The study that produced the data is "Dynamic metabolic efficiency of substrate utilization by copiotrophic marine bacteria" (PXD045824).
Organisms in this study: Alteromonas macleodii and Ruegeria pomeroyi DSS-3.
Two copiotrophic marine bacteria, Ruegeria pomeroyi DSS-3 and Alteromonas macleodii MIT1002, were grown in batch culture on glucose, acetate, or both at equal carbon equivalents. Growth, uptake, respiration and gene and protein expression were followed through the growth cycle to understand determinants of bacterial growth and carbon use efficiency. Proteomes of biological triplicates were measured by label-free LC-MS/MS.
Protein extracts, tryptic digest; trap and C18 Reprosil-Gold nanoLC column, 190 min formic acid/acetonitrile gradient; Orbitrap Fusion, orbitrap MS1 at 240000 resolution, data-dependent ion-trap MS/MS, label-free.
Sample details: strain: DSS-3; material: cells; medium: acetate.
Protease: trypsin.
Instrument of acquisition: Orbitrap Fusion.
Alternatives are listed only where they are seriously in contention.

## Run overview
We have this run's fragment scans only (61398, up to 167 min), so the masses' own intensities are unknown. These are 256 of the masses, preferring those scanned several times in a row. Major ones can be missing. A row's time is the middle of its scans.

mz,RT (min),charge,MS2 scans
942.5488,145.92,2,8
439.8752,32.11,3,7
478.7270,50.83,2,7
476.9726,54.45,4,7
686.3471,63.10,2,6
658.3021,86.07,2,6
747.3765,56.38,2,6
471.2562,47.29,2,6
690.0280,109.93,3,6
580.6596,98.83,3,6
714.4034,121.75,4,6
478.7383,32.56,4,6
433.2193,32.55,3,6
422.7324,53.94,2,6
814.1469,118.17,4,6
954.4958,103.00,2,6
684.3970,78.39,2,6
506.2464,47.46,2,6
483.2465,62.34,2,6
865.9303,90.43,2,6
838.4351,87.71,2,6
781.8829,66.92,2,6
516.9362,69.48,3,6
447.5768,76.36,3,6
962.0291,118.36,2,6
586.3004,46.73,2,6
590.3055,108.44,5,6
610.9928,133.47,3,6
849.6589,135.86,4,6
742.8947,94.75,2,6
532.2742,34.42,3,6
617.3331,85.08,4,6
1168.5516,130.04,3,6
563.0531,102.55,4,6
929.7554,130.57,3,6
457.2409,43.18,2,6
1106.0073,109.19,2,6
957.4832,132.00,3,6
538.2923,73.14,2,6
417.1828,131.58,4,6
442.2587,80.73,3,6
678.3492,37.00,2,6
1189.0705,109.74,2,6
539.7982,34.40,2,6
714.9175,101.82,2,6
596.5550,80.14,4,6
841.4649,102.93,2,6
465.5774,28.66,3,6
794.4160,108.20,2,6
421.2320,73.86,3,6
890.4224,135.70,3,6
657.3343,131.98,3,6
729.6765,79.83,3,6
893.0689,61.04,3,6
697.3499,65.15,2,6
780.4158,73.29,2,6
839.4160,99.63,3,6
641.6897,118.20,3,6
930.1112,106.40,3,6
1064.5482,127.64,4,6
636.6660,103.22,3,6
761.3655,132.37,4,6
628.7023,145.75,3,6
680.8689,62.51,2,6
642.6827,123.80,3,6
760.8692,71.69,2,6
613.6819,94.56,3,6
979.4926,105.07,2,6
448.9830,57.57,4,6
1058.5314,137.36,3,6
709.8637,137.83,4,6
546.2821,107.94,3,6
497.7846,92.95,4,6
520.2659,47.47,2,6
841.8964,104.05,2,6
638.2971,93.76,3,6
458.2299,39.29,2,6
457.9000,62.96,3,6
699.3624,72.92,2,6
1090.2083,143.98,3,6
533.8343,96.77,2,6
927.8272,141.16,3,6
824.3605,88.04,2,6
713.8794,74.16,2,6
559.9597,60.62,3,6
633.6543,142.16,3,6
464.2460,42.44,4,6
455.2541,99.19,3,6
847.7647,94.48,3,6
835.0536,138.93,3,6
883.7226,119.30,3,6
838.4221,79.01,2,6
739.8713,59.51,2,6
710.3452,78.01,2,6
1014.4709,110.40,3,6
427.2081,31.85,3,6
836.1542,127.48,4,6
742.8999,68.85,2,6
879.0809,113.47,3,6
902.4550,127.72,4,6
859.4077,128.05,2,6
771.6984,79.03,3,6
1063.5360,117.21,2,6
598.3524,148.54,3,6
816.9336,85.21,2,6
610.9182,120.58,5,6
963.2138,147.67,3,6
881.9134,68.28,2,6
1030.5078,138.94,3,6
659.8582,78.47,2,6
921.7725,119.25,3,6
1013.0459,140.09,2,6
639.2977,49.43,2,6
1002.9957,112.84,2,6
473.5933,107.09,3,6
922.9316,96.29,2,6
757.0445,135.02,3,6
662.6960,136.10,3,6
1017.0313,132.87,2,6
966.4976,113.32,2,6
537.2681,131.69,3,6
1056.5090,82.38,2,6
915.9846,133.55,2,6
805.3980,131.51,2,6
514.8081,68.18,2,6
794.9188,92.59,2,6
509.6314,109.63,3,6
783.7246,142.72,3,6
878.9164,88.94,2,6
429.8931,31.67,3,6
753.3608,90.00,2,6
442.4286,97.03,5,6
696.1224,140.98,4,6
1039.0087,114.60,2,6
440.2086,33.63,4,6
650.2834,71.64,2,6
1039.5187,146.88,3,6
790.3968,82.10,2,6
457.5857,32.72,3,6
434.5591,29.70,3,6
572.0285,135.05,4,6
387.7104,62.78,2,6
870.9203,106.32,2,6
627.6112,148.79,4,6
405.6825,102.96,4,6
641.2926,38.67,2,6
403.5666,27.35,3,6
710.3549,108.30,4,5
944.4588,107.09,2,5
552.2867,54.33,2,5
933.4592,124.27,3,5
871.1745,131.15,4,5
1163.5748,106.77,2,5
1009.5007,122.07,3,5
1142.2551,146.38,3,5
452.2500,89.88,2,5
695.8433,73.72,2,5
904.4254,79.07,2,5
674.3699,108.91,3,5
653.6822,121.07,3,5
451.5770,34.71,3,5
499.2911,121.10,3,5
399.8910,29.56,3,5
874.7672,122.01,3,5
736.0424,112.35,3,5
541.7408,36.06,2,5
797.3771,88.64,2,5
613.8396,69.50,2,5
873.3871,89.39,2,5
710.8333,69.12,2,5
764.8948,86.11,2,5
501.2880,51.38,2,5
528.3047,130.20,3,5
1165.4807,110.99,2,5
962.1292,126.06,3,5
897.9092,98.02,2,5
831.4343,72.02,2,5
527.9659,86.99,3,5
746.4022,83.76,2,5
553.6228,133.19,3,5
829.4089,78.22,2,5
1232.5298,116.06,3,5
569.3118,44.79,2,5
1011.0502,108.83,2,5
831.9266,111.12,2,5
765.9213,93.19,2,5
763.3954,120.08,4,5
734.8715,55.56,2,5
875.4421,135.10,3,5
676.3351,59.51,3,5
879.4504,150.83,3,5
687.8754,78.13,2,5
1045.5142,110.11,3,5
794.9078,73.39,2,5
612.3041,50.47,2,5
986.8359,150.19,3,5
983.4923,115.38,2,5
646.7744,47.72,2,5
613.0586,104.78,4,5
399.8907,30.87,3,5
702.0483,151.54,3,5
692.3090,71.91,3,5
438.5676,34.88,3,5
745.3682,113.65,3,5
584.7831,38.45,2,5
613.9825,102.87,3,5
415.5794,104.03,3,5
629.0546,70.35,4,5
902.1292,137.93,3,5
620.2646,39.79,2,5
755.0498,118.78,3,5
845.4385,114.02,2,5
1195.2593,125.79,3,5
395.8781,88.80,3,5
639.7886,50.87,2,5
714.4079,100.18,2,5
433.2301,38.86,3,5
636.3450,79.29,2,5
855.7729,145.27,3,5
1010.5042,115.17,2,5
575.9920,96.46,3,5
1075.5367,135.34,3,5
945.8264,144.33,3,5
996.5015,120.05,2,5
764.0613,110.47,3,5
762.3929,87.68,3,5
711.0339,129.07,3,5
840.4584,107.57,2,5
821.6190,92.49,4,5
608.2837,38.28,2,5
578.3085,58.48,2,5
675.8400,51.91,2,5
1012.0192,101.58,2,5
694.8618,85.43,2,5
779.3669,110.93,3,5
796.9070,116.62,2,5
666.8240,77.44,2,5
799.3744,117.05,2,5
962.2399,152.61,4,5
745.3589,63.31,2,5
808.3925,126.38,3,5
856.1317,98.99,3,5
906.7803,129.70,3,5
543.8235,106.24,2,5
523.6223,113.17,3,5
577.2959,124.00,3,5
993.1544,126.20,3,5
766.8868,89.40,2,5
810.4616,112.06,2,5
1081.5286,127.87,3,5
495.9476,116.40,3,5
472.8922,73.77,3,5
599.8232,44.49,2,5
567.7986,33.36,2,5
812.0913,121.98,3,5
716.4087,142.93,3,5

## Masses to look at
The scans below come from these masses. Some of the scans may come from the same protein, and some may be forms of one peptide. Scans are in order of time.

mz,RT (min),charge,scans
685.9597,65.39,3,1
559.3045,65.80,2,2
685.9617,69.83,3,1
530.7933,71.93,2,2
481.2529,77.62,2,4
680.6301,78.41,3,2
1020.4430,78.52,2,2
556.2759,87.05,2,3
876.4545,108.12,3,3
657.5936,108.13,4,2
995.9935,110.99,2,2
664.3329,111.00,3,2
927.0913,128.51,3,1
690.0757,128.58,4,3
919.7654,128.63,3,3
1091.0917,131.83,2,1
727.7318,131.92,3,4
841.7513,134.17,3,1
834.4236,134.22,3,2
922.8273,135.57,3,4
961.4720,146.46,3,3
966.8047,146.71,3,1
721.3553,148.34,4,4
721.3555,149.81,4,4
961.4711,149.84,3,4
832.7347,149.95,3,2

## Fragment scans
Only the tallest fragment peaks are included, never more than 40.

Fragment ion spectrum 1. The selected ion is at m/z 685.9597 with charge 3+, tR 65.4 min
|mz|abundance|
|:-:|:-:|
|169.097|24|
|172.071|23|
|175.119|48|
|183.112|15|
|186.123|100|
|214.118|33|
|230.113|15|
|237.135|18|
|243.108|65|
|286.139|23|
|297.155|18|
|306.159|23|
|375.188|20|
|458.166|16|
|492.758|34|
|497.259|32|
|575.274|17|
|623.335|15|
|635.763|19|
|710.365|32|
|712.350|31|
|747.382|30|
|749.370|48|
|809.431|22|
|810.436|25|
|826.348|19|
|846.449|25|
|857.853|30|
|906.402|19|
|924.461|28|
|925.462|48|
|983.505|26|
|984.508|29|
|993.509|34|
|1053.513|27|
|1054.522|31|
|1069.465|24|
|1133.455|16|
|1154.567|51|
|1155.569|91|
Annotation: y1+ +R (175.119), y2+ +M (306.159), y9+ (1133.455), y10++ +H (635.763), y14++ (857.853), b3+ +GGQ (243.108), y8-CH4SO+ (906.402), b10-NH3+ (1069.465)
Likeliest peptide: GGQVTDEVHYM[Oxidation]SATEEMR
Estimated probability: 85%
Protein: DNA-directed RNA polymerase subunit beta (rpoB, Q5LMQ5)

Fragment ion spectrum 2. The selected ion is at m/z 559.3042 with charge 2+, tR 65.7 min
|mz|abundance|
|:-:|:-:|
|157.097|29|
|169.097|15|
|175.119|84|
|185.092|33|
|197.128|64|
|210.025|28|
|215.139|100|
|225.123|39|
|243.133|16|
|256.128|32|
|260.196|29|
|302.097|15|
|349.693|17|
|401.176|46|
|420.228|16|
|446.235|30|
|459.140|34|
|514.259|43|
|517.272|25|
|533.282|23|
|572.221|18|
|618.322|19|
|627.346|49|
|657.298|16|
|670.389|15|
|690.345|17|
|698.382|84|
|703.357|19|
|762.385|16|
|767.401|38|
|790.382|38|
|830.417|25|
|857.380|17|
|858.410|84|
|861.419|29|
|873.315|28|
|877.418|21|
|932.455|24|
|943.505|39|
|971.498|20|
Annotation: y2+ +IK (260.196), y3+ +C[Carbamidomethyl] (420.228), b3+ +RED (401.176), b4+ +I (514.259), b5+ +I (627.346), b6+ +A (698.382), b6++ (349.693), b7+ +C[Carbamidomethyl] (858.410), b8+ +I (971.498), a6+ (670.389), a7+ (830.417), a8+ (943.505)
Likeliest peptide: REDIIAC[Carbamidomethyl]IK
Estimated probability: 99%
Protein: DNA-directed RNA polymerase subunit beta (rpoB, Q5LMQ5)

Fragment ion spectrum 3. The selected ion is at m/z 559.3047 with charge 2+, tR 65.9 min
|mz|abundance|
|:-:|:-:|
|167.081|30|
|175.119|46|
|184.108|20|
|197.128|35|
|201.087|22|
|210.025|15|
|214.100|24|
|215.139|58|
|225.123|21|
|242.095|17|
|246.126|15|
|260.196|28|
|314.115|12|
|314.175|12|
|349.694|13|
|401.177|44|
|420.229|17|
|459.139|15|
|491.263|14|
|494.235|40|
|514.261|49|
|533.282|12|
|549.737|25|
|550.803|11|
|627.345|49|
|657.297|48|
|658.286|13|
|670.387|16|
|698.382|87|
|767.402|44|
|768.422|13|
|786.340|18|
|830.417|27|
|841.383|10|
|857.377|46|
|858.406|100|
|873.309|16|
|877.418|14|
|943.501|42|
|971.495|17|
Same precursor as scan 2 and at about the same time. The peaks in common include scan 2's b4+, b5+, b6+, b6++, b7+, b8+, y2+ and y3+.
Annotation: y2+ +IK (260.196), y3+ +C[Carbamidomethyl] (420.229), y4+ +A (491.263), b3+ +RED (401.177), b4+ +I (514.261), b5+ +I (627.345), b5++ (314.175), b6+ +A (698.382), b6++ (349.694), b7+ +C[Carbamidomethyl] (858.406), b8+ +I (971.495), b7-NH3+ (841.383), a6+ (670.387), a7+ (830.417), a8+ (943.501)
Likeliest peptide: REDIIAC[Carbamidomethyl]IK
Estimated probability: 99%
Protein: DNA-directed RNA polymerase subunit beta (rpoB, Q5LMQ5)

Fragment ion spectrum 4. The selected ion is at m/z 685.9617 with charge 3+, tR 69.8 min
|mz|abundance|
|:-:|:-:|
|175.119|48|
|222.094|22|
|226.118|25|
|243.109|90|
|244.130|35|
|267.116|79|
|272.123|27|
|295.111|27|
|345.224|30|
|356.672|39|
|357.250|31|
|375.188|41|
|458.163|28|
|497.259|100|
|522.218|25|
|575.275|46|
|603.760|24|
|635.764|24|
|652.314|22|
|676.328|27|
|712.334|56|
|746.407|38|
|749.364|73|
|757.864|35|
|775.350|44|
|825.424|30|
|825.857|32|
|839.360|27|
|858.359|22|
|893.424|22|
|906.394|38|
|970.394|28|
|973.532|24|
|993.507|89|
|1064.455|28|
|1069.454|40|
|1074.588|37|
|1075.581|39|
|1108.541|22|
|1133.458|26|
The same precursor as scan 1, but 4 min later. A modification may sit on another residue here, which would move the fragments between the two sites. Recurring here: that scan's b3+, y1+, y9+ and y10++.
Annotation: y1+ +R (175.119), y7+ (839.360), y8+ +M (970.394), y9+ +Y (1133.458), y10++ +H (635.764), b3+ +GGQ (243.109), y10-CH4SO++ (603.760), b9-NH3+ (906.394), b10-NH3+ (1069.454)
Likeliest peptide: GGQVTDEVHYMSATEEM[Oxidation]R
Estimated probability: 85%
Could also be: GGQVTDEVHYM[Oxidation]SATEEMR - 5%
Protein: DNA-directed RNA polymerase subunit beta (rpoB, Q5LMQ5)

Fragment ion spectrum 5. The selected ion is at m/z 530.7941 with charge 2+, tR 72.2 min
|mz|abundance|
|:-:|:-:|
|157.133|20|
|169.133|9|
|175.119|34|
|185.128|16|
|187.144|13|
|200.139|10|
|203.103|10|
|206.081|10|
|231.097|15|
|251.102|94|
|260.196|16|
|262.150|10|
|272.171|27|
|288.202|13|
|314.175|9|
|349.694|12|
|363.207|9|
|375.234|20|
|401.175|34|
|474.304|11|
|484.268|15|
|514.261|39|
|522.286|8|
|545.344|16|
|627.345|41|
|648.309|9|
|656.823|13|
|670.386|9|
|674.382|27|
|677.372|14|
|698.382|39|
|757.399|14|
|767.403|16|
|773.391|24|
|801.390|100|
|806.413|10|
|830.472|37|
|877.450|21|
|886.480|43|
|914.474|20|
Compared with scan 2, this peptide measures about 57.02 Da lighter. Shared peaks include that scan's b3+, b4+, b5+, b6+, b6++ and y2+. Shifted by that mass: scan 2's b7+ to 801.390, b8+ to 914.474, y3+ to 363.207.
Annotation: y2+ +IK (260.196), y3+ +C (363.207), b3+ +RED (401.175), b4+ +I (514.261), b5+ +I (627.345), b5++ (314.175), b6+ +A (698.382), b6++ (349.694), b7+ +C (801.390), b8+ +I (914.474), a6+ (670.386), a7+ (773.391), a8+ (886.480), int. IA-CO (157.133), int. IA (185.128)
Likeliest peptide: REDIIACIK
Estimated probability: 99%
Protein: DNA-directed RNA polymerase subunit beta (rpoB, Q5LMQ5)

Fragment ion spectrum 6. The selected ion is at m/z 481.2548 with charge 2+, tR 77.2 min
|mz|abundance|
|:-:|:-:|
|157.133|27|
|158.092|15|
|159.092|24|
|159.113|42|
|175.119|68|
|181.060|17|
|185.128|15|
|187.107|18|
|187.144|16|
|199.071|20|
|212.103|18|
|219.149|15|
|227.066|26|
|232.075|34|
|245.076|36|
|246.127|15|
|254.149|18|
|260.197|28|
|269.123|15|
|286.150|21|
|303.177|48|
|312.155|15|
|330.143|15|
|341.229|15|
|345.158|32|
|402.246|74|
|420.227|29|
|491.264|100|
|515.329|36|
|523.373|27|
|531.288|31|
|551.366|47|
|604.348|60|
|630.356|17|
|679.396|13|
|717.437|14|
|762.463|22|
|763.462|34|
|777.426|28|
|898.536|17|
Relative to scan 2, this peptide measures about 156.10 Da lighter. Recurring here: that scan's y2+ and y3+. Shifted by that mass: scan 2's b3+ to 245.076 (b2+ here).
Annotation: y2+ +IK (260.197), y3+ +C[Carbamidomethyl] (420.227), y4+ +A (491.264), y5+ +I (604.348), y6+ +I (717.437), b2+ +ED (245.076), b2-H2O+ (227.066), int. IAC[Carbamidomethyl] (345.158)
Likeliest peptide: EDIIAC[Carbamidomethyl]IK
Estimated probability: 99%
Protein: DNA-directed RNA polymerase subunit beta (rpoB, Q5LMQ5)
Looks chimeric with: LARPLPNYLVQR (3+), giving y1+ (175.119), b2+ (185.128), y2+ (303.177), b3+ (341.229), y3+ (402.246), y4+ (515.329), b5+ (551.366), b7+ (762.463)

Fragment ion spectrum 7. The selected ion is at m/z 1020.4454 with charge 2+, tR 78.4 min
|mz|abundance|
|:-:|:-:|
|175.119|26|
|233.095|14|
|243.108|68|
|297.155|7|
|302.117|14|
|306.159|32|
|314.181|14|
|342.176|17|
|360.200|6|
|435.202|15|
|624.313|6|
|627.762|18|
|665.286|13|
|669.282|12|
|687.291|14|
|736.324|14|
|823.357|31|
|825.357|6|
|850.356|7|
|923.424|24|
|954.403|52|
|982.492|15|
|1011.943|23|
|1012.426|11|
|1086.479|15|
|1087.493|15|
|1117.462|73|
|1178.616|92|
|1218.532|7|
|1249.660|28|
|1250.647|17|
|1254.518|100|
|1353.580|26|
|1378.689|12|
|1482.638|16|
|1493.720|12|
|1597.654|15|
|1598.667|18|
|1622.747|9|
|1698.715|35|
Against scan 1, the neutral mass is about 15.98 Da lighter. Recurring here: that scan's b3+, y1+ and y2+. Shifted by that mass, divided by the ion's charge: scan 1's y9+ to 1117.462, y10++ to 627.762.
Annotation: y1+ +R (175.119), y2+ +M (306.159), y3+ +E (435.202), y5+ +TE (665.286), y6+ +A (736.324), y7+ +S (823.357), y8+ +M (954.403), y9+ +Y (1117.462), y10+ +H (1254.518), y10++ (627.762), y11+ +V (1353.580), y12+ +E (1482.638), y13+ +D (1597.654), y14+ +T (1698.715), b3+ +GGQ (243.108), b4+ +V (342.176), b7+ +TDE (687.291), b9+ +VH (923.424), b10+ +Y (1086.479), b7-H2O+ (669.282), a4+ (314.181), parent-NH3++ (1011.943), y13+ isotope (1598.667)
Likeliest peptide: GGQVTDEVHYMSATEEMR
Estimated probability: 99%
Protein: DNA-directed RNA polymerase subunit beta (rpoB, Q5LMQ5)

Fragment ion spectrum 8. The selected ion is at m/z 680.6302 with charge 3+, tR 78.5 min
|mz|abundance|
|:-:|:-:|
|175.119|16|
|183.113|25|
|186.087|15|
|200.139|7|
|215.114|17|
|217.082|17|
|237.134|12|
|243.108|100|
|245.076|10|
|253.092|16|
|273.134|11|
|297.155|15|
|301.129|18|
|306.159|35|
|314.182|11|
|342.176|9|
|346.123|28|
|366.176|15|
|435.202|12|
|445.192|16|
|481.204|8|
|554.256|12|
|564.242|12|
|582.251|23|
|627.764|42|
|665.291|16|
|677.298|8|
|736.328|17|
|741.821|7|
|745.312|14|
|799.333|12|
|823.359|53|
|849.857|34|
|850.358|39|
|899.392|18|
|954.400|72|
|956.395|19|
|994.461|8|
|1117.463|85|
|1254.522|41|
The same neutral mass as scan 7, in a different charge state and at about the same time. The peaks in common include that scan's y3+, y5+, y6+, y7+, y8+, y9+, y10+ and y10++.
Annotation: y1+ +R (175.119), y2+ +M (306.159), y3+ +E (435.202), y4+ +E (564.242), y5+ +T (665.291), y6+ +A (736.328), y7+ +S (823.359), y8+ +M (954.400), y9+ +Y (1117.463), y10+ +H (1254.522), y10++ (627.764), y11++ +V (677.298), y12++ +E (741.821), y13++ +D (799.333), y14++ +T (849.857), y15++ +V (899.392), b3+ +GGQ (243.108), b4+ +V (342.176), a3+ (215.114), a4+ (314.182), int. GQ (186.087), int. TD (217.082), int. VH (237.134), int. DE (245.076), int. HY-CO (273.134), int. HY (301.129), int. TDE (346.123), int. EVH (366.176), int. VTDE (445.192), int. DEVH (481.204), y14++ isotope (850.358)
Likeliest peptide: GGQVTDEVHYMSATEEMR
Estimated probability: 99%
Protein: DNA-directed RNA polymerase subunit beta (rpoB, Q5LMQ5)

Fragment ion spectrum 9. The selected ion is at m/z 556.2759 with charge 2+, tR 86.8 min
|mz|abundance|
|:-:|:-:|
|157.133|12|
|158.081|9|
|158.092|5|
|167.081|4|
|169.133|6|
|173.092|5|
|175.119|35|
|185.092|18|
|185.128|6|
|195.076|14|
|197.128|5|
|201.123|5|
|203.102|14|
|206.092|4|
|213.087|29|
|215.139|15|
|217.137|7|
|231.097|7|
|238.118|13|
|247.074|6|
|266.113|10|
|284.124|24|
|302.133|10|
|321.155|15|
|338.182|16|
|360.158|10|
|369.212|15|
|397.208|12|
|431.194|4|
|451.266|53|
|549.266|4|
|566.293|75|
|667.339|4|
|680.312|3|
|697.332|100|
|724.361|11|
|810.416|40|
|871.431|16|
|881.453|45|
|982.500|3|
Annotation: y1+ +R (175.119), y2+ +Y (338.182), y3+ +I (451.266), y4+ +D (566.293), y5+ +M (697.332), y6+ +L (810.416), y7+ +A (881.453), y8+ +T (982.500), b2+ +ET (231.097), b3+ +A (302.133), y1-NH3+ (158.092), y2-NH3+ (321.155), y4-NH3+ (549.266), y5-NH3+ (680.312), b2-H2O+ (213.087), b3-H2O+ (284.124), b4-H2O+ (397.208), a2+ (203.102), int. AL-CO (157.133), int. TA (173.092), int. AL (185.128), int. MD (247.074), int. LMD (360.158), int. ALMD (431.194)
Likeliest peptide: ETALMDIYR
Estimated probability: 99%
Protein: DNA-directed RNA polymerase subunit beta (rpoB, Q5LMQ5)

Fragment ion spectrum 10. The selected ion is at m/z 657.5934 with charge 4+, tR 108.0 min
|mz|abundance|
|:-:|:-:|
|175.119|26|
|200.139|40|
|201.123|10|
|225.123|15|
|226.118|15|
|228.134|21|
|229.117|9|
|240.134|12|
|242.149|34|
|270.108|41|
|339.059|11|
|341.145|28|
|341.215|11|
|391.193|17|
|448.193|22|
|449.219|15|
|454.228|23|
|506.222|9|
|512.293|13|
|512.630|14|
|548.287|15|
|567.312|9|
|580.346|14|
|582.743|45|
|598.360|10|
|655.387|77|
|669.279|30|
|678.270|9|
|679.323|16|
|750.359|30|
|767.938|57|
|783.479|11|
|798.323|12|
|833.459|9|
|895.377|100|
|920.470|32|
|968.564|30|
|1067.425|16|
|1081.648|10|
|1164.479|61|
Annotation: y1+ +R (175.119), y7+ (655.387), y8+ +K (783.479), y10+ +NA (968.564), y11+ +I (1081.648), y15++ (767.938), y15+++ (512.293), y16++ +M (833.459), int. PAA (240.134), int. AAV (242.149), int. PQD (341.145), int. LIN (341.215), int. PQDL (454.228), int. PQDLI (567.312), y15+++ isotope (512.630)
Likeliest peptide: MSSVEIDTVMPQDLINAKPAAAAVR
Estimated probability: 90%
Protein: DNA-directed RNA polymerase subunit beta (rpoB, Q5LMQ5)

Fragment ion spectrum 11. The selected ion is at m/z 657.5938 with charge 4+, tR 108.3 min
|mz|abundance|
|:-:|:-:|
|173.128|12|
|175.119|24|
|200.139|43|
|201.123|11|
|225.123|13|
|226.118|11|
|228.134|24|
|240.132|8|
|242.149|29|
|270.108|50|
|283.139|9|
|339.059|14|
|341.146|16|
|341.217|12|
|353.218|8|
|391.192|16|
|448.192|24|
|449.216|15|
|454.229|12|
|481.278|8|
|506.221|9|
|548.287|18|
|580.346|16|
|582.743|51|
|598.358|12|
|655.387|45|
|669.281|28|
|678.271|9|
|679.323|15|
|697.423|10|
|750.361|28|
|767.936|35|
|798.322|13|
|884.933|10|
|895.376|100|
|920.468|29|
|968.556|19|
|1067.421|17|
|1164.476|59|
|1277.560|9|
The same precursor as scan 10 and at about the same time. Shared peaks include scan 10's y1+, y7+, y10+ and y15++.
Annotation: y1+ +R (175.119), y7+ (655.387), y10+ +NAK (968.556), y15++ (767.936)
Likeliest peptide: MSSVEIDTVMPQDLINAKPAAAAVR
Estimated probability: 60%
Protein: DNA-directed RNA polymerase subunit beta (rpoB, Q5LMQ5), if the peptide is right

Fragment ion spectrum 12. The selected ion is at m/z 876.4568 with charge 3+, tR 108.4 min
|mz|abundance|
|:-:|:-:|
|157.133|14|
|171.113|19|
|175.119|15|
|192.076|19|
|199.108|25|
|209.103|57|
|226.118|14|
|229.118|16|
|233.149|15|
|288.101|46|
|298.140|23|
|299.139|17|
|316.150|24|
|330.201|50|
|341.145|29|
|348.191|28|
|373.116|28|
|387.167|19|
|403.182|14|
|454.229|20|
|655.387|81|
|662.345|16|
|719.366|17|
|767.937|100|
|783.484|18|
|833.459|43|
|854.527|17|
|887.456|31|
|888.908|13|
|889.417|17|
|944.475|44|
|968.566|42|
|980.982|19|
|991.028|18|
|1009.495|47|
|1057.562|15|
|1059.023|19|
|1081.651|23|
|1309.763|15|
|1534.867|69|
Same neutral mass as scan 10, in a different charge state and at about the same time. The peaks in common include scan 10's y1+, y7+, y8+, y10+, y11+, y15++ and y16++.
Annotation: y1+ +R (175.119), y7+ (655.387), y8+ +K (783.484), y9+ +A (854.527), y10+ +N (968.566), y11+ +I (1081.651), y13+ +DL (1309.763), y15+ +PQ (1534.867), y15++ (767.937), y16++ +M (833.459), y19++ +DTV (991.028), b3-H2O+ (288.101), b4-H2O+ (387.167), int. AV (171.113), int. PQ (226.118), int. VE (229.118), int. SVE-H2O (298.140), int. SVE (316.150), int. PQD (341.145), int. SSVE (403.182), int. PQDL (454.229)
Likeliest peptide: MSSVEIDTVMPQDLINAKPAAAAVR
Estimated probability: 90%
Protein: DNA-directed RNA polymerase subunit beta (rpoB, Q5LMQ5)

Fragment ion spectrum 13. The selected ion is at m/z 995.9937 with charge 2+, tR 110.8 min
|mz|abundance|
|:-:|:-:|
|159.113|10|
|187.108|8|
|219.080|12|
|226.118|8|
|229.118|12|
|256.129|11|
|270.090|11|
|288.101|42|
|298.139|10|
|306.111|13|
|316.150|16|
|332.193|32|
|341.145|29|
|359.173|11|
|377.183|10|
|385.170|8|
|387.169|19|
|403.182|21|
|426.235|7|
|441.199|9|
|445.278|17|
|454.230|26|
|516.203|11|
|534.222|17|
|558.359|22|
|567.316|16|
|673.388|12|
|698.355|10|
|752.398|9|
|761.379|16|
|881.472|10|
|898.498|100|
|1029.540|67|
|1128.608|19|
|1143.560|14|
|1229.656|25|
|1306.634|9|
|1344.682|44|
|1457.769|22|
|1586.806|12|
Compared with scan 12, the neutral mass is about 636.38 Da lighter. Moved by the same mass: that scan's y10+ to 332.193 (y3+ here), y11+ to 445.278 (y4+ here), y13+ to 673.388 (y6+ here), y15+ to 898.498 (y8+ here).
Annotation: y3+ +NAK (332.193), y4+ +I (445.278), y5+ +L (558.359), y6+ +D (673.388), y8+ +PQ (898.498), y9+ +M (1029.540), y10+ +V (1128.608), y11+ +T (1229.656), y12+ +D (1344.682), y13+ +I (1457.769), y14+ +E (1586.806), b2+ +MS (219.080), b3+ +S (306.111), b5+ +VE (534.222), y8-NH3+ (881.472), b3-H2O+ (288.101), b4-H2O+ (387.169), int. SV-CO (159.113), int. SV (187.108), int. PQ (226.118), int. VE (229.118), int. SVE-H2O (298.139), int. SVE (316.150), int. PQD (341.145), int. SSVE (403.182), int. PQDL (454.230), int. PQDLI (567.316)
Likeliest peptide: MSSVEIDTVMPQDLINAK
Estimated probability: 99%
Protein: DNA-directed RNA polymerase subunit beta (rpoB, Q5LMQ5)

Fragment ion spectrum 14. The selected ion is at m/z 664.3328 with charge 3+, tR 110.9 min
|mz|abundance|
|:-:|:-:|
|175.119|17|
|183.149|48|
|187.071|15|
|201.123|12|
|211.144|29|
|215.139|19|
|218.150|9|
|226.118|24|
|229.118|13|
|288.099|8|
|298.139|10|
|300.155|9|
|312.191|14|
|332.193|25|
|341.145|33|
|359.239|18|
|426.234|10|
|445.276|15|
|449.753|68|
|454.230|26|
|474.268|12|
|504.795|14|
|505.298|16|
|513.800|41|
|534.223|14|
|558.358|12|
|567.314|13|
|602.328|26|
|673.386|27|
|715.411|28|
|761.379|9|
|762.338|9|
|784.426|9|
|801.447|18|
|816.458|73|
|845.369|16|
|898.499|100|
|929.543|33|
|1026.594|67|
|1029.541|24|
Same neutral mass as scan 13, in a different charge state and at about the same time. The peaks in common include that scan's b5+, y3+, y4+, y5+, y6+, y8+ and y9+.
Annotation: y2+ +AK (218.150), y3+ +N (332.193), y4+ +I (445.276), y5+ +L (558.358), y6+ +D (673.386), y7+ +Q (801.447), y8+ +P (898.499), y8++ (449.753), y9+ +M (1029.541), b5+ (534.223), b7+ +ID (762.338), y2-NH3+ (201.123), y7-NH3+ (784.426), b3-H2O+ (288.099), b8-H2O+ (845.369), int. PQD (341.145), int. PQDL (454.230), int. PQDLI (567.314)
Likeliest peptide: MSSVEIDTVMPQDLINAK
Estimated probability: 99%
Protein: DNA-directed RNA polymerase subunit beta (rpoB, Q5LMQ5)

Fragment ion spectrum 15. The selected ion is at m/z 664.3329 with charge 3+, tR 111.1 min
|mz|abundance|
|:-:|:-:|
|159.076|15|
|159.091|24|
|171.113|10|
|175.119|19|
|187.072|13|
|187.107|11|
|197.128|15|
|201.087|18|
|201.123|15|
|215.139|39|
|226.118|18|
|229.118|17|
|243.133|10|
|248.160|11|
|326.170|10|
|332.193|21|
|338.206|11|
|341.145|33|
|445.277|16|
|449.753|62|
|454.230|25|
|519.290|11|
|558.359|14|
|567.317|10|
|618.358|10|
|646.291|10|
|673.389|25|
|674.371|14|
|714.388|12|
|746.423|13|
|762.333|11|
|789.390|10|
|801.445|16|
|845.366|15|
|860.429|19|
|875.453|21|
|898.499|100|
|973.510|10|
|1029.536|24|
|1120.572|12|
Same precursor as scan 14 and at about the same time. The peaks in common include that scan's y3+, y4+, y5+, y6+, y7+, y8+, y8++ and y9+.
Annotation: y3+ +NAK (332.193), y4+ +I (445.277), y5+ +L (558.359), y6+ +D (673.389), y7+ +Q (801.445), y8+ +P (898.499), y8++ (449.753), y9+ +M (1029.536), b7+ (762.333), y2-NH3+ (201.123), b8-H2O+ (845.366), int. SV (187.107), int. EI-CO (215.139), int. PQ (226.118), int. VE (229.118), int. EI (243.133), int. PQD (341.145), int. PQDL (454.230), int. PQDLI (567.317)
Likeliest peptide: MSSVEIDTVMPQDLINAK
Estimated probability: 90%
Protein: DNA-directed RNA polymerase subunit beta (rpoB, Q5LMQ5)

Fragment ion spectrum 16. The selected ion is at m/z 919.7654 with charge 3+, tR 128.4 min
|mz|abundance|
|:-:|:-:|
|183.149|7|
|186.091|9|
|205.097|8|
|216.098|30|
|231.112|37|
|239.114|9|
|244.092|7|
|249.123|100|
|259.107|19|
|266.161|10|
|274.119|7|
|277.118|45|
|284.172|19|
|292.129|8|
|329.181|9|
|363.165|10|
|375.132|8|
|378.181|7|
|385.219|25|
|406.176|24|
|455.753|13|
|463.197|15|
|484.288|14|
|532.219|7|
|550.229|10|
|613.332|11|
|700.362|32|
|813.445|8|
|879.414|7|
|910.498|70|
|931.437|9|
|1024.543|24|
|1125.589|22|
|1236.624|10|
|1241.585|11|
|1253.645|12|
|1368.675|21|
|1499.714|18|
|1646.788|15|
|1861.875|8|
Annotation: y2+ +HK (284.172), y3+ +T (385.219), y4+ +V (484.288), y5+ +E (613.332), y6+ +S (700.362), y7+ +L (813.445), y8+ +P (910.498), y8++ (455.753), y9+ +N (1024.543), y10+ +T (1125.589), y11+ +Q (1253.645), y12+ +D (1368.675), y13+ +M (1499.714), y14+ +F (1646.788), y16+ +SQ (1861.875), y16++ (931.437), b2+ +EF (277.118), y2-H2O+ (266.161), y11-NH3+ (1236.624), y15-NH3++ (879.414), b2-H2O+ (259.107), b3-H2O+ (406.176), b4-H2O+ (463.197), b5-H2O+ (550.229), a2+ (249.123), int. FG (205.097), int. SQ (216.098), int. TH (239.114), int. DQ (244.092), int. FGS-H2O (274.119), int. FGS (292.129), int. SQL (329.181), int. SQF (363.165), int. MDQ (375.132)
Likeliest peptide: EFFGSSQLSQFMDQTNPLSEVTHK
Estimated probability: 99%
Protein: DNA-directed RNA polymerase subunit beta (rpoB, Q5LMQ5)

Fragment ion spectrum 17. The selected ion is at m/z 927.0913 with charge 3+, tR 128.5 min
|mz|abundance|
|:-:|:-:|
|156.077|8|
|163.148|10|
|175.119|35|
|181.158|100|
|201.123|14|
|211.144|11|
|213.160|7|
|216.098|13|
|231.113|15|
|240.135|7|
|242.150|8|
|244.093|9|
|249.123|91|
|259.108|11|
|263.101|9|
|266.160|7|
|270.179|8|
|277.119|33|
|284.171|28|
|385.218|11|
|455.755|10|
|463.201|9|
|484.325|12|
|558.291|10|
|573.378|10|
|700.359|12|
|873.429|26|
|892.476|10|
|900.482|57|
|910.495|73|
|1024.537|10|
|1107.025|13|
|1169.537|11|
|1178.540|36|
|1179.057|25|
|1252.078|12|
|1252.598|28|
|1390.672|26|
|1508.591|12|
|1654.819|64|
Annotation: y2+ +HK (284.171), y3+ +T (385.218), y6+ +SEV (700.359), y8+ +PL (910.495), y8++ (455.755), y9+ +N (1024.537), y21++ (1178.540), y22++ +F (1252.078), b2+ +EF (277.119), y2-H2O+ (266.160), y8-H2O+ (892.476), y21-H2O++ (1169.537), b2-H2O+ (259.108), b4-H2O+ (463.201), a2+ (249.123), int. LS (201.123), int. PL (211.144), int. SQ (216.098), int. QL (242.150)
Likeliest peptide: EFFGSSQLSQFMDQTNPLSEVTHK with a sodium ion in place of a proton (+21.982 Da) (unlocalised)
Estimated probability: 40%
Protein: DNA-directed RNA polymerase subunit beta (rpoB, Q5LMQ5), if the peptide is right

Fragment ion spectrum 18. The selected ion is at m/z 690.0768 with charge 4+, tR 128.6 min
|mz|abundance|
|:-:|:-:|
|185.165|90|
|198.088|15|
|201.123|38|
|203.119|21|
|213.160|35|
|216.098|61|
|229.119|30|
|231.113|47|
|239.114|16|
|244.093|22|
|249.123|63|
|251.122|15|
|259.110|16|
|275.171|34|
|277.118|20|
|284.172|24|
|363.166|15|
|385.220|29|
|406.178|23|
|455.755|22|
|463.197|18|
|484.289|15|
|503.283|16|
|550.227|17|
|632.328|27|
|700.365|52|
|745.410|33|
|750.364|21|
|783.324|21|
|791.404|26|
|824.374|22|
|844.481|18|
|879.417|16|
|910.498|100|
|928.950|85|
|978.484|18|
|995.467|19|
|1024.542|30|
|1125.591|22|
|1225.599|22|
Same neutral mass as scan 16, in a different charge state and at about the same time. The peaks in common include scan 16's y2+, y3+, y4+, y6+, y8+, y8++, y9+ and y10+.
Annotation: y2+ +HK (284.172), y3+ +T (385.220), y4+ +V (484.289), y6+ +SE (700.365), y8+ +PL (910.498), y8++ (455.755), y9+ +N (1024.542), y10+ +T (1125.591), y13++ +MDQ (750.364), b2+ +EF (277.118), b7+ (783.324), y15-NH3++ (879.417), b2-H2O+ (259.110), b3-H2O+ (406.178), b4-H2O+ (463.197), b5-H2O+ (550.227), a2+ (249.123), int. SQ-H2O (198.088), int. LS (201.123), int. SQ (216.098), int. EV (229.119), int. TH (239.114), int. DQ (244.093), int. SQF (363.166)
Likeliest peptide: EFFGSSQLSQFMDQTNPLSEVTHK
Estimated probability: 90%
Protein: DNA-directed RNA polymerase subunit beta (rpoB, Q5LMQ5)

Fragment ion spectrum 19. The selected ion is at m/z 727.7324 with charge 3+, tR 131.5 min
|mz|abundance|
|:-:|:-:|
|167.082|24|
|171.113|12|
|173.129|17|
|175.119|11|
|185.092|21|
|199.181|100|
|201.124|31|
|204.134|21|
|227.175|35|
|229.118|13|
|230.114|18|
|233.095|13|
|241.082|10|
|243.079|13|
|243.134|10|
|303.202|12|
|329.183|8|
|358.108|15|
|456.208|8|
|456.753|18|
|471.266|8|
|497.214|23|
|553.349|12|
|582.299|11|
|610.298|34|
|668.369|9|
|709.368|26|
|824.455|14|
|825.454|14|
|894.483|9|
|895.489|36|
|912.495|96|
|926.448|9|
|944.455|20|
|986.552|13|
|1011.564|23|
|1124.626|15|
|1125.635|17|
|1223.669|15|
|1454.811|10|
Annotation: y2+ +GK (204.134), y3+ +V (303.202), y5+ +HI (553.349), y6+ +D (668.369), y8+ +PF (912.495), y8++ (456.753), y9+ +V (1011.564), b2+ +LI (227.175), b9+ (944.455), y8-H2O+ (894.483), b9-H2O+ (926.448), a2+ (199.181), int. VT-CO (173.129), int. VT (201.124), int. DL (229.118), int. IE (243.134), int. PFDH (497.214), int. PFDHI (610.298), int. PFDHIV (709.368)
Likeliest peptide: LIEEGSVTDLLVPFDHIVGK
Estimated probability: 90%
Protein: DNA-directed RNA polymerase subunit beta (rpoB, Q5LMQ5)

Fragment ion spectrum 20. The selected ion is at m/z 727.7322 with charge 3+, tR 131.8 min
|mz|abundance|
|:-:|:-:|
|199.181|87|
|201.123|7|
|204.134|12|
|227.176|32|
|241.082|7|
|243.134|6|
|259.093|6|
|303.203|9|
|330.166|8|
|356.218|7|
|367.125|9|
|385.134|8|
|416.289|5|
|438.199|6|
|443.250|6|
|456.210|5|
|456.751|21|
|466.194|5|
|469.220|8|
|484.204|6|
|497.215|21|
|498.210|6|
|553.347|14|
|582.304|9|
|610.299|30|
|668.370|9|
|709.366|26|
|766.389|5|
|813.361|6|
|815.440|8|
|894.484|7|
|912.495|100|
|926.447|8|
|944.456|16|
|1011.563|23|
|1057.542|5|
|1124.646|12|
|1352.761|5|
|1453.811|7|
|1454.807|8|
The same precursor as scan 19 and at about the same time. The peaks in common include scan 19's b9+, y2+, y3+, y5+, y6+, y8+, y8++ and y9+.
Annotation: y2+ +GK (204.134), y3+ +V (303.203), y4+ +I (416.289), y5+ +H (553.347), y6+ +D (668.370), y7+ +F (815.440), y8+ +P (912.495), y8++ (456.751), y9+ +V (1011.563), y10+ +L (1124.646), y12+ +DL (1352.761), y13+ +T (1453.811), b2+ +LI (227.176), b3+ +E (356.218), b9+ (944.456), b10+ +L (1057.542), y8-H2O+ (894.484), b9-H2O+ (926.447), a2+ (199.181), int. VT (201.123), int. EE-H2O (241.082), int. IE (243.134), int. EE (259.093), int. TDL (330.166), int. TDLL (443.250), int. PFDH (497.215), int. PFDHI (610.299), int. PFDHIV (709.366), y13+ isotope (1454.807)
Likeliest peptide: LIEEGSVTDLLVPFDHIVGK
Estimated probability: 99%
Protein: DNA-directed RNA polymerase subunit beta (rpoB, Q5LMQ5)

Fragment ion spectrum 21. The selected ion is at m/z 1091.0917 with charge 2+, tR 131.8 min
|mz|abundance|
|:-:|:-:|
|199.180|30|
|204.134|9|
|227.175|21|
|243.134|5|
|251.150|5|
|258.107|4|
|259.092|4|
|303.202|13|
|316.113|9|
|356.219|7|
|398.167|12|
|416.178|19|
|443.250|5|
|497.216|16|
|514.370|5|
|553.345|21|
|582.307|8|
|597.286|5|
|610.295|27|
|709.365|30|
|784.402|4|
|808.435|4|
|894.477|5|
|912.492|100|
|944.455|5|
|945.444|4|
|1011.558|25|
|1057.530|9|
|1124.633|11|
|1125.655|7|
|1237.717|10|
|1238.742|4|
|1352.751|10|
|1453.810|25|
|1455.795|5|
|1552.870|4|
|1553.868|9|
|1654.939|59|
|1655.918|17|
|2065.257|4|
Same neutral mass as scan 20, at another charge and at about the same time. The peaks in common include that scan's y2+, y3+, y5+, y8+, y9+, y10+, y12+ and y13+.
Annotation: y2+ +GK (204.134), y3+ +V (303.202), y5+ +HI (553.345), y8+ +PFD (912.492), y9+ +V (1011.558), y10+ +L (1124.633), y11+ +L (1237.717), y12+ +D (1352.751), y13+ +T (1453.810), y14+ +V (1552.870), b2+ +LI (227.175), b3+ +E (356.219), b9+ (944.455), b10+ +L (1057.530), y8-H2O+ (894.477), a2+ (199.180), int. IE (243.134), int. HI (251.150), int. EE (259.092), int. EEG (316.113), int. TDLL (443.250), int. PFDH (497.216), int. PFDHI (610.295), int. PFDHIV (709.365)
Likeliest peptide: LIEEGSVTDLLVPFDHIVGK
Estimated probability: 99%
Protein: DNA-directed RNA polymerase subunit beta (rpoB, Q5LMQ5)

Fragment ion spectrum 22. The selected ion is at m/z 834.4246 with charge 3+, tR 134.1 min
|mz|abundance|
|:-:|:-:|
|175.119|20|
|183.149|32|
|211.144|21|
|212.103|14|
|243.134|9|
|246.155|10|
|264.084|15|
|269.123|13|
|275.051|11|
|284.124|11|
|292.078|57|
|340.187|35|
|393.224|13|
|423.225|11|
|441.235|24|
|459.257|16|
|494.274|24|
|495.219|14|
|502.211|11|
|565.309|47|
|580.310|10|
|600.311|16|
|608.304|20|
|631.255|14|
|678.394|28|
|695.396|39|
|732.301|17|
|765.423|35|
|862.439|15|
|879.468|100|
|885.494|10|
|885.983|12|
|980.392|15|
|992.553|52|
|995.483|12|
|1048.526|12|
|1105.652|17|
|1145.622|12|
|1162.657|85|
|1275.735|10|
Annotation: y1+ +R (175.119), y2+ +A (246.155), y3+ +F (393.224), y4+ +T (494.274), y5+ +A (565.309), y6+ +L (678.394), y7+ +S (765.423), y8+ +N (879.468), y9+ +I (992.553), y11+ +GL (1162.657), y12+ +I (1275.735), y13++ +N (695.396), b2+ +MC[Carbamidomethyl] (292.078), b4+ +PI (502.211), b5+ +E (631.255), b6+ +T (732.301), y8-NH3+ (862.439), y11-NH3+ (1145.622), a2+ (264.084), int. PI-CO (183.149), int. PI (211.144), int. PN (212.103), int. IE (243.134), int. GPN (269.123), int. PEG (284.124), int. PIE (340.187), int. PIET (441.235), int. PEGPN (495.219), int. PEGPNI (608.304)
Likeliest peptide: MC[Carbamidomethyl]PIETPEGPNIGLINSLATFAR
Estimated probability: 99%
Protein: DNA-directed RNA polymerase subunit beta (rpoB, Q5LMQ5)

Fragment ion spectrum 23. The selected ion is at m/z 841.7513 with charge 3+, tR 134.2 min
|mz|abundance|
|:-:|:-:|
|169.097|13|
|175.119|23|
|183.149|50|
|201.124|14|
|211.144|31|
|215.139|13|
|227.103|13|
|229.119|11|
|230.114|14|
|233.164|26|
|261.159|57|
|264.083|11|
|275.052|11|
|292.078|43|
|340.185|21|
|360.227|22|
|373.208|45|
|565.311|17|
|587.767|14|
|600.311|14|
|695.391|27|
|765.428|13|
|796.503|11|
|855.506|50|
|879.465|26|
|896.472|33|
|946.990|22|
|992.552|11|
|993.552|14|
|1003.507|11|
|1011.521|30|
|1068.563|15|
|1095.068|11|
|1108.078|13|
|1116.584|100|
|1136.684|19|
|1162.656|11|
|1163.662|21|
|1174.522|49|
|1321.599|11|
Against scan 22, the neutral mass is about 21.98 Da heavier. The peaks in common include scan 22's b2+, y1+, y5+, y7+, y8+, y9+, y11+ and y13++.
Annotation: y1+ +R (175.119), y5+ (565.311), y7+ +SL (765.428), y8+ +N (879.465), y9+ +I (992.552), y11+ +GL (1162.656), y13++ +NI (695.391), y17++ (896.472), y18++ +T (946.990), y19++ +E (1011.521), y21++ +PI (1116.584), b2+ +MC[Carbamidomethyl] (292.078), y21-NH3++ (1108.078), a2+ (264.083), int. PIE (340.185), int. SLAT (373.208), y9+ isotope (993.552)
Likeliest peptide: MC[Carbamidomethyl]PIETPEGPNIGLINSLATFAR plus a sodium ion in place of a proton (+21.982 Da), site not determined
Estimated probability: 90%
Protein: DNA-directed RNA polymerase subunit beta (rpoB, Q5LMQ5)

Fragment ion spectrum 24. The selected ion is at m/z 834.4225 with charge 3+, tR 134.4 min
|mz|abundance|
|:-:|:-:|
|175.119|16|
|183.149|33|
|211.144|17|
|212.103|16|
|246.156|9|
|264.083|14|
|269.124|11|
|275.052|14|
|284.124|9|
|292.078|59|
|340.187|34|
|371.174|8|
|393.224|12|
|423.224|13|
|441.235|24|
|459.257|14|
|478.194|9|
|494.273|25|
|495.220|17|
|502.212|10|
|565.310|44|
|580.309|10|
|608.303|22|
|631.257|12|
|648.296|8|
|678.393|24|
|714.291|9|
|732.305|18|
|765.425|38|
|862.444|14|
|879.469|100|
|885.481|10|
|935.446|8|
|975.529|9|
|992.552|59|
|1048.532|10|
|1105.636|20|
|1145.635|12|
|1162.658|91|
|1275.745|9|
Same precursor as scan 22 and at about the same time. Shared peaks include scan 22's y4+, y5+, y6+, y7+, y8+, y9+, y11+ and y12+.
Annotation: y1+ +R (175.119), y2+ +A (246.156), y3+ +F (393.224), y4+ +T (494.273), y5+ +A (565.310), y6+ +L (678.393), y7+ +S (765.425), y8+ +N (879.469), y9+ +I (992.552), y10+ +L (1105.636), y11+ +G (1162.658), y12+ +I (1275.745), y17++ (885.481), b2+ +MC[Carbamidomethyl] (292.078), b4+ +PI (502.212), b5+ +E (631.257), b6+ +T (732.305), y8-NH3+ (862.444), y9-NH3+ (975.529), y11-NH3+ (1145.635), b6-H2O+ (714.291), a2+ (264.083), int. PI-CO (183.149), int. PI (211.144), int. PN (212.103), int. GPN (269.124), int. PEG (284.124), int. PIE (340.187), int. C[Carbamidomethyl]PI (371.174), int. PIET (441.235), int. PEGPN (495.220), int. PEGPNI (608.303)
Likeliest peptide: MC[Carbamidomethyl]PIETPEGPNIGLINSLATFAR
Estimated probability: 99%
Protein: DNA-directed RNA polymerase subunit beta (rpoB, Q5LMQ5)

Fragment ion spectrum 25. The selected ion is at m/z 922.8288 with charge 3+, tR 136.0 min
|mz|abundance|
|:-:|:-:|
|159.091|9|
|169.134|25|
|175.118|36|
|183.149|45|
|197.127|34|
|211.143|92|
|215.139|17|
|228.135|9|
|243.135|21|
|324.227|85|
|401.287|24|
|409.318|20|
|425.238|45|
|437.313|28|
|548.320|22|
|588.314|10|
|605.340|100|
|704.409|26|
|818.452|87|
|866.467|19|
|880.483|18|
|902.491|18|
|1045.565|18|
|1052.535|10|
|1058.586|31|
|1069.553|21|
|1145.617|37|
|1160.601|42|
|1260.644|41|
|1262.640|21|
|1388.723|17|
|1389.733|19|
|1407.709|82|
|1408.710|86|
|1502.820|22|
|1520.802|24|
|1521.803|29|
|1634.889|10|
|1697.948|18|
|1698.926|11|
Annotation: y1+ +R (175.118), y4+ +PYI (548.320), y5+ +G (605.340), y6+ +V (704.409), y7+ +N (818.452), y9+ +NI (1045.565), y10+ +D (1160.601), y12+ +DI (1388.723), y15+ +PVL (1697.948), b2+ +EL (243.135), b10+ (1069.553), y5-NH3+ (588.314), b10-NH3+ (1052.535), a2+ (215.139), int. PVLD (425.238), y12+ isotope (1389.733)
Likeliest peptide: ELIDNGVTNIPVLDIDNINVGPYIR
Estimated probability: 90%
Protein: DNA-directed RNA polymerase subunit beta (rpoB, Q5LMQ5)
Looks chimeric with: LPLIFDSGVESGLDILR (2+), giving b2+ (211.143), b3+ (324.227), y3+ (401.287), b4+ (437.313), y8+ (902.491), y10+ (1058.586), y11+ (1145.617), y12+ (1260.644), y13+ (1407.709), y14+ (1520.802)

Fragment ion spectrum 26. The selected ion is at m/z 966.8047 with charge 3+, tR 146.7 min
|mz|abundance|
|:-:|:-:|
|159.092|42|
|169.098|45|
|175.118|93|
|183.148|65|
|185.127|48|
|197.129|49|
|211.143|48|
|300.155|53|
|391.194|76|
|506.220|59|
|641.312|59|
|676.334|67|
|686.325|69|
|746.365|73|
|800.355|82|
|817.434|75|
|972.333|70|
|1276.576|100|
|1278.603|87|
Annotation: y1+ +R (175.118), y3+ +SE (391.194), y4+ +D (506.220), y6+ +FF (800.355), y10+ (1276.576), b6+ (686.325), b13++ (676.334), b15-H2O++ (746.365), int. AL (185.127), int. VEA (300.155)
Likeliest peptide: VM[Oxidation]RPGEPPTVEAASALFDTLFFDSER
Estimated probability: 90%
Protein: DNA-directed RNA polymerase subunit beta (rpoB, Q5LMQ5)

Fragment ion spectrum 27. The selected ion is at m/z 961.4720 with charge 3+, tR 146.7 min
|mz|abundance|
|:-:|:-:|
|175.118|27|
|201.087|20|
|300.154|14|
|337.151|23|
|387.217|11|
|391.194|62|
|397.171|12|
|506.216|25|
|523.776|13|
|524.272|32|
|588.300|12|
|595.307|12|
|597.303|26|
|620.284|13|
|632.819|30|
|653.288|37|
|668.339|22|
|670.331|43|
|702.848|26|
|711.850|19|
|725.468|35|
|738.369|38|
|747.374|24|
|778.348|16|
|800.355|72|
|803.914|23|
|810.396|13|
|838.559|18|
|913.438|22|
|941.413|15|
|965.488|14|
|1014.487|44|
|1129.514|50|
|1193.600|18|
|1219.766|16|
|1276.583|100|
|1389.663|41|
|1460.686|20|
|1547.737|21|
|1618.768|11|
Relative to scan 26, this peptide measures about 16.00 Da lighter. Shared peaks include scan 26's y1+, y3+, y4+, y6+ and y10+. Moved by the same mass, divided by the ion's charge: that scan's b6+ to 670.331, b13++ to 668.339.
Annotation: y1+ +R (175.118), y3+ +SE (391.194), y4+ +D (506.216), y5+ +F (653.288), y6+ +F (800.355), y7+ +L (913.438), y8+ +T (1014.487), y9+ +D (1129.514), y10+ +F (1276.583), y11+ +L (1389.663), y13+ +SA (1547.737), y14+ +A (1618.768), b3+ +VMR (387.217), b6+ +PGE (670.331), b9+ +PPT (965.488), b11+ +VE (1193.600), b11++ (597.303), b12++ +A (632.819), b13++ +A (668.339), b14++ +S (711.850), b15++ +A (747.374), b16++ +L (803.914), b10-H2O++ (523.776), b11-H2O++ (588.300), b14-H2O++ (702.848), b15-H2O++ (738.369), int. EA (201.087), int. VEA (300.154), int. PPTVE (524.272), int. PPTVEA (595.307)
Likeliest peptide: VMRPGEPPTVEAASALFDTLFFDSER
Estimated probability: 99%
Protein: DNA-directed RNA polymerase subunit beta (rpoB, Q5LMQ5)

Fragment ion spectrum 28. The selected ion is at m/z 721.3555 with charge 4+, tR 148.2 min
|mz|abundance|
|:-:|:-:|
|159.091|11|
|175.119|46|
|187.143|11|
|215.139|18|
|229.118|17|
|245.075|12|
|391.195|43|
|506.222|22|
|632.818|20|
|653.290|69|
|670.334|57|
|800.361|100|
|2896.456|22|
The same neutral mass as scan 27, at another charge. Recurring here: that scan's b6+, b12++, y1+, y3+, y4+, y5+ and y6+.
Annotation: y1+ +R (175.119), y3+ +SE (391.195), y4+ +D (506.222), y5+ +F (653.290), y6+ +F (800.361), b6+ (670.334), b12++ (632.818), int. TL-CO (187.143), int. TL (215.139), int. VE (229.118)
Likeliest peptide: VMRPGEPPTVEAASALFDTLFFDSER
Estimated probability: 90%
Protein: DNA-directed RNA polymerase subunit beta (rpoB, Q5LMQ5)

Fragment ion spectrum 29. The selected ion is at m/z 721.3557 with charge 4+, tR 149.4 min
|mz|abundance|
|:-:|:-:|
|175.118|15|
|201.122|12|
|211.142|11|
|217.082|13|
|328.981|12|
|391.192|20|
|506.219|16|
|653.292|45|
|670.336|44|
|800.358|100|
The same neutral mass as scan 27, at another charge, but 3 min later. Shared peaks include scan 27's b6+, y1+, y3+, y4+, y5+ and y6+.
Annotation: y1+ +R (175.118), y3+ +SE (391.192), y4+ +D (506.219), y5+ +F (653.292), y6+ +F (800.358), b6+ (670.336), int. TV (201.122), int. DT (217.082)
Likeliest peptide: VMRPGEPPTVEAASALFDTLFFDSER
Estimated probability: 60%
Protein: DNA-directed RNA polymerase subunit beta (rpoB, Q5LMQ5), if the peptide is right

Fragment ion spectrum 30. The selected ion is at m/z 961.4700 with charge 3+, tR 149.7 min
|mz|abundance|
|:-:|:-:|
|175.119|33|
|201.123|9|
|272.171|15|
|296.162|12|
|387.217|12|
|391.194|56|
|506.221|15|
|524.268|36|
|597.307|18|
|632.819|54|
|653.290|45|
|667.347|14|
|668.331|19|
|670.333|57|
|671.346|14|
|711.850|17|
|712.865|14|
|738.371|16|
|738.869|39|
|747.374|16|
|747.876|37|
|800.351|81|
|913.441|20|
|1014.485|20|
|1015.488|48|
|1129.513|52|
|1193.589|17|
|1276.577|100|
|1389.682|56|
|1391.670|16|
Same neutral mass as scan 28, in a different charge state, but 2 min later. Recurring here: that scan's b6+, b12++, y1+, y3+, y4+, y5+ and y6+.
Annotation: y1+ +R (175.119), y3+ +SE (391.194), y4+ +D (506.221), y5+ +F (653.290), y6+ +F (800.351), y7+ +L (913.441), y8+ +T (1014.485), y9+ +D (1129.513), y10+ +F (1276.577), y11+ +L (1389.682), b3+ +VMR (387.217), b6+ +PGE (670.333), b11+ (1193.589), b11++ (597.307), b12++ +A (632.819), b13++ +A (668.331), b14++ +S (711.850), b15++ +A (747.374), b5-NH3+ (524.268), b15-H2O++ (738.371), b15-NH3++ (738.869), int. TV (201.123), int. PPT (296.162)
Likeliest peptide: VMRPGEPPTVEAASALFDTLFFDSER
Estimated probability: 99%
Protein: DNA-directed RNA polymerase subunit beta (rpoB, Q5LMQ5)

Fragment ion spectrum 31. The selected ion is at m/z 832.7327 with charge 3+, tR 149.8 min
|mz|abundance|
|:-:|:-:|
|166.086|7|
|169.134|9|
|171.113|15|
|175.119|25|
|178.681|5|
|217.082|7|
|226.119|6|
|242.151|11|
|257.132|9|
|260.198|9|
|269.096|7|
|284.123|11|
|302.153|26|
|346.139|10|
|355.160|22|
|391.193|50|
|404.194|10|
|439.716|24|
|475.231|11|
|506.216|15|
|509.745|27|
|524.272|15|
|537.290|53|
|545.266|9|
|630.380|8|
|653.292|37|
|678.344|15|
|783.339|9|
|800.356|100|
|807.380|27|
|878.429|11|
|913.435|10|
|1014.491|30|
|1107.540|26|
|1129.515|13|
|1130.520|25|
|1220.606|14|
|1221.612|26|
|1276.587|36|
Against scan 30, the neutral mass is about 386.21 Da lighter. The peaks in common include that scan's y3+, y4+, y5+, y6+, y7+, y8+, y9+ and y10+. Shifted by that mass: scan 30's b6+ to 284.123 (b3+ here), b11+ to 807.380 (b8+ here).
Annotation: y1+ +R (175.119), y3+ +SE (391.193), y4+ +D (506.216), y5+ +F (653.292), y6+ +F (800.356), y7+ +L (913.435), y8+ +T (1014.491), y9+ +D (1129.515), y10+ +F (1276.587), b3+ +PGE (284.123), b7+ (678.344), b8+ +E (807.380), b9+ +A (878.429), b12+ +ASA (1107.540), b13+ +L (1220.606), y6-NH3+ (783.339), int. DT (217.082), int. PPTVE (524.272)
Likeliest peptide: PGEPPTVEAASALFDTLFFDSER
Estimated probability: 99%
Protein: DNA-directed RNA polymerase subunit beta (rpoB, Q5LMQ5)

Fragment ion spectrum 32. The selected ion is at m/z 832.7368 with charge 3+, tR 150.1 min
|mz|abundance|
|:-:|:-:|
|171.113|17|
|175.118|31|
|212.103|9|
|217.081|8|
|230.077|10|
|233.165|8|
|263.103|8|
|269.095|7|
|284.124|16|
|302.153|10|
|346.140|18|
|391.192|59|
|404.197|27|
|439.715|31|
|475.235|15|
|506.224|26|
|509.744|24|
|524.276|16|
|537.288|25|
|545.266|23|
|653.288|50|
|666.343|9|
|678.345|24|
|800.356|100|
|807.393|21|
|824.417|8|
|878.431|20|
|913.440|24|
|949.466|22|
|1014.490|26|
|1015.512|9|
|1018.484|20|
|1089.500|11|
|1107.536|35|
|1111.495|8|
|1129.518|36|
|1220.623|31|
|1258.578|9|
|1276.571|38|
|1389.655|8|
Same precursor as scan 31 and at about the same time. The peaks in common include that scan's y3+, y4+, y5+, y6+, y7+, y8+, y9+ and y10+.
Annotation: y1+ +R (175.118), y3+ +SE (391.192), y4+ +D (506.224), y5+ +F (653.288), y6+ +F (800.356), y7+ +L (913.440), y8+ +T (1014.490), y9+ +D (1129.518), y10+ +F (1276.571), y11+ +L (1389.655), b3+ +PGE (284.124), b7+ (678.345), b8+ +E (807.393), b9+ +A (878.431), b10+ +A (949.466), b12+ +SA (1107.536), b13+ +L (1220.623), y9-H2O+ (1111.495), y10-H2O+ (1258.578), b11-H2O+ (1018.484), b12-H2O+ (1089.500), int. DT (217.081), int. FD (263.103)
Likeliest peptide: PGEPPTVEAASALFDTLFFDSER
Estimated probability: 99%
Protein: DNA-directed RNA polymerase subunit beta (rpoB, Q5LMQ5)

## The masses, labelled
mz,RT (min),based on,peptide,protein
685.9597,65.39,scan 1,GGQVTDEVHYM[Oxidation]SATEEMR,rpoB
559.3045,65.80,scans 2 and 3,REDIIAC[Carbamidomethyl]IK,rpoB
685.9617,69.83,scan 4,GGQVTDEVHYMSATEEM[Oxidation]R (site uncertain),rpoB
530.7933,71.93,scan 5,REDIIACIK,rpoB
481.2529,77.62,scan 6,EDIIAC[Carbamidomethyl]IK,rpoB
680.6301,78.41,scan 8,GGQVTDEVHYMSATEEMR,rpoB
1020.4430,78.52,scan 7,GGQVTDEVHYMSATEEMR,rpoB
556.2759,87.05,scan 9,ETALMDIYR,rpoB
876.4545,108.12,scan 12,MSSVEIDTVMPQDLINAKPAAAAVR,rpoB
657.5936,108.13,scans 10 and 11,MSSVEIDTVMPQDLINAKPAAAAVR,rpoB
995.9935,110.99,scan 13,MSSVEIDTVMPQDLINAK,rpoB
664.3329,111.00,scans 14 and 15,MSSVEIDTVMPQDLINAK,rpoB
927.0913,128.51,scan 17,"EFFGSSQLSQFMDQTNPLSEVTHK and a sodium ion in place of a proton (+21.982 Da), position not fixed by the fragments (only a guess)","rpoB, if the peptide is right"
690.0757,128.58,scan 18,EFFGSSQLSQFMDQTNPLSEVTHK,rpoB
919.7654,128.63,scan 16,EFFGSSQLSQFMDQTNPLSEVTHK,rpoB
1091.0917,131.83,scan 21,LIEEGSVTDLLVPFDHIVGK,rpoB
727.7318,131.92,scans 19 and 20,LIEEGSVTDLLVPFDHIVGK,rpoB
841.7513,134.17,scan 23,"MC[Carbamidomethyl]PIETPEGPNIGLINSLATFAR, carrying a sodium ion in place of a proton (+21.982 Da) at an undetermined site",rpoB
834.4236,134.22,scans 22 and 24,MC[Carbamidomethyl]PIETPEGPNIGLINSLATFAR,rpoB
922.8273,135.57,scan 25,ELIDNGVTNIPVLDIDNINVGPYIR,rpoB
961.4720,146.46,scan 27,VMRPGEPPTVEAASALFDTLFFDSER,rpoB
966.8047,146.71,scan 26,VM[Oxidation]RPGEPPTVEAASALFDTLFFDSER,rpoB
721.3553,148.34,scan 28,VMRPGEPPTVEAASALFDTLFFDSER,rpoB
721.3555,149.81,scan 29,VMRPGEPPTVEAASALFDTLFFDSER (uncertain),"rpoB, if the peptide is right"
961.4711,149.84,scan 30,VMRPGEPPTVEAASALFDTLFFDSER,rpoB
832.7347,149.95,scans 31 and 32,PGEPPTVEAASALFDTLFFDSER,rpoB

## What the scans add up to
- Scans 1, 2, 3, 4, 5, 6, 7, 8, 9, 10, 12, 13, 14, 15, 16, 18, 19, 20, 21, 22, 23, 24, 25, 26, 27, 28, 30, 31 and 32: 12 peptides of DNA-directed RNA polymerase subunit beta (rpoB, Q5LMQ5). These scans cover residues 286-305, 344-368, 380-414, 442-450, 499-547, 578-600 and 616-633 of its 1378 residues. Scans 11, 17 and 29 may belong here too.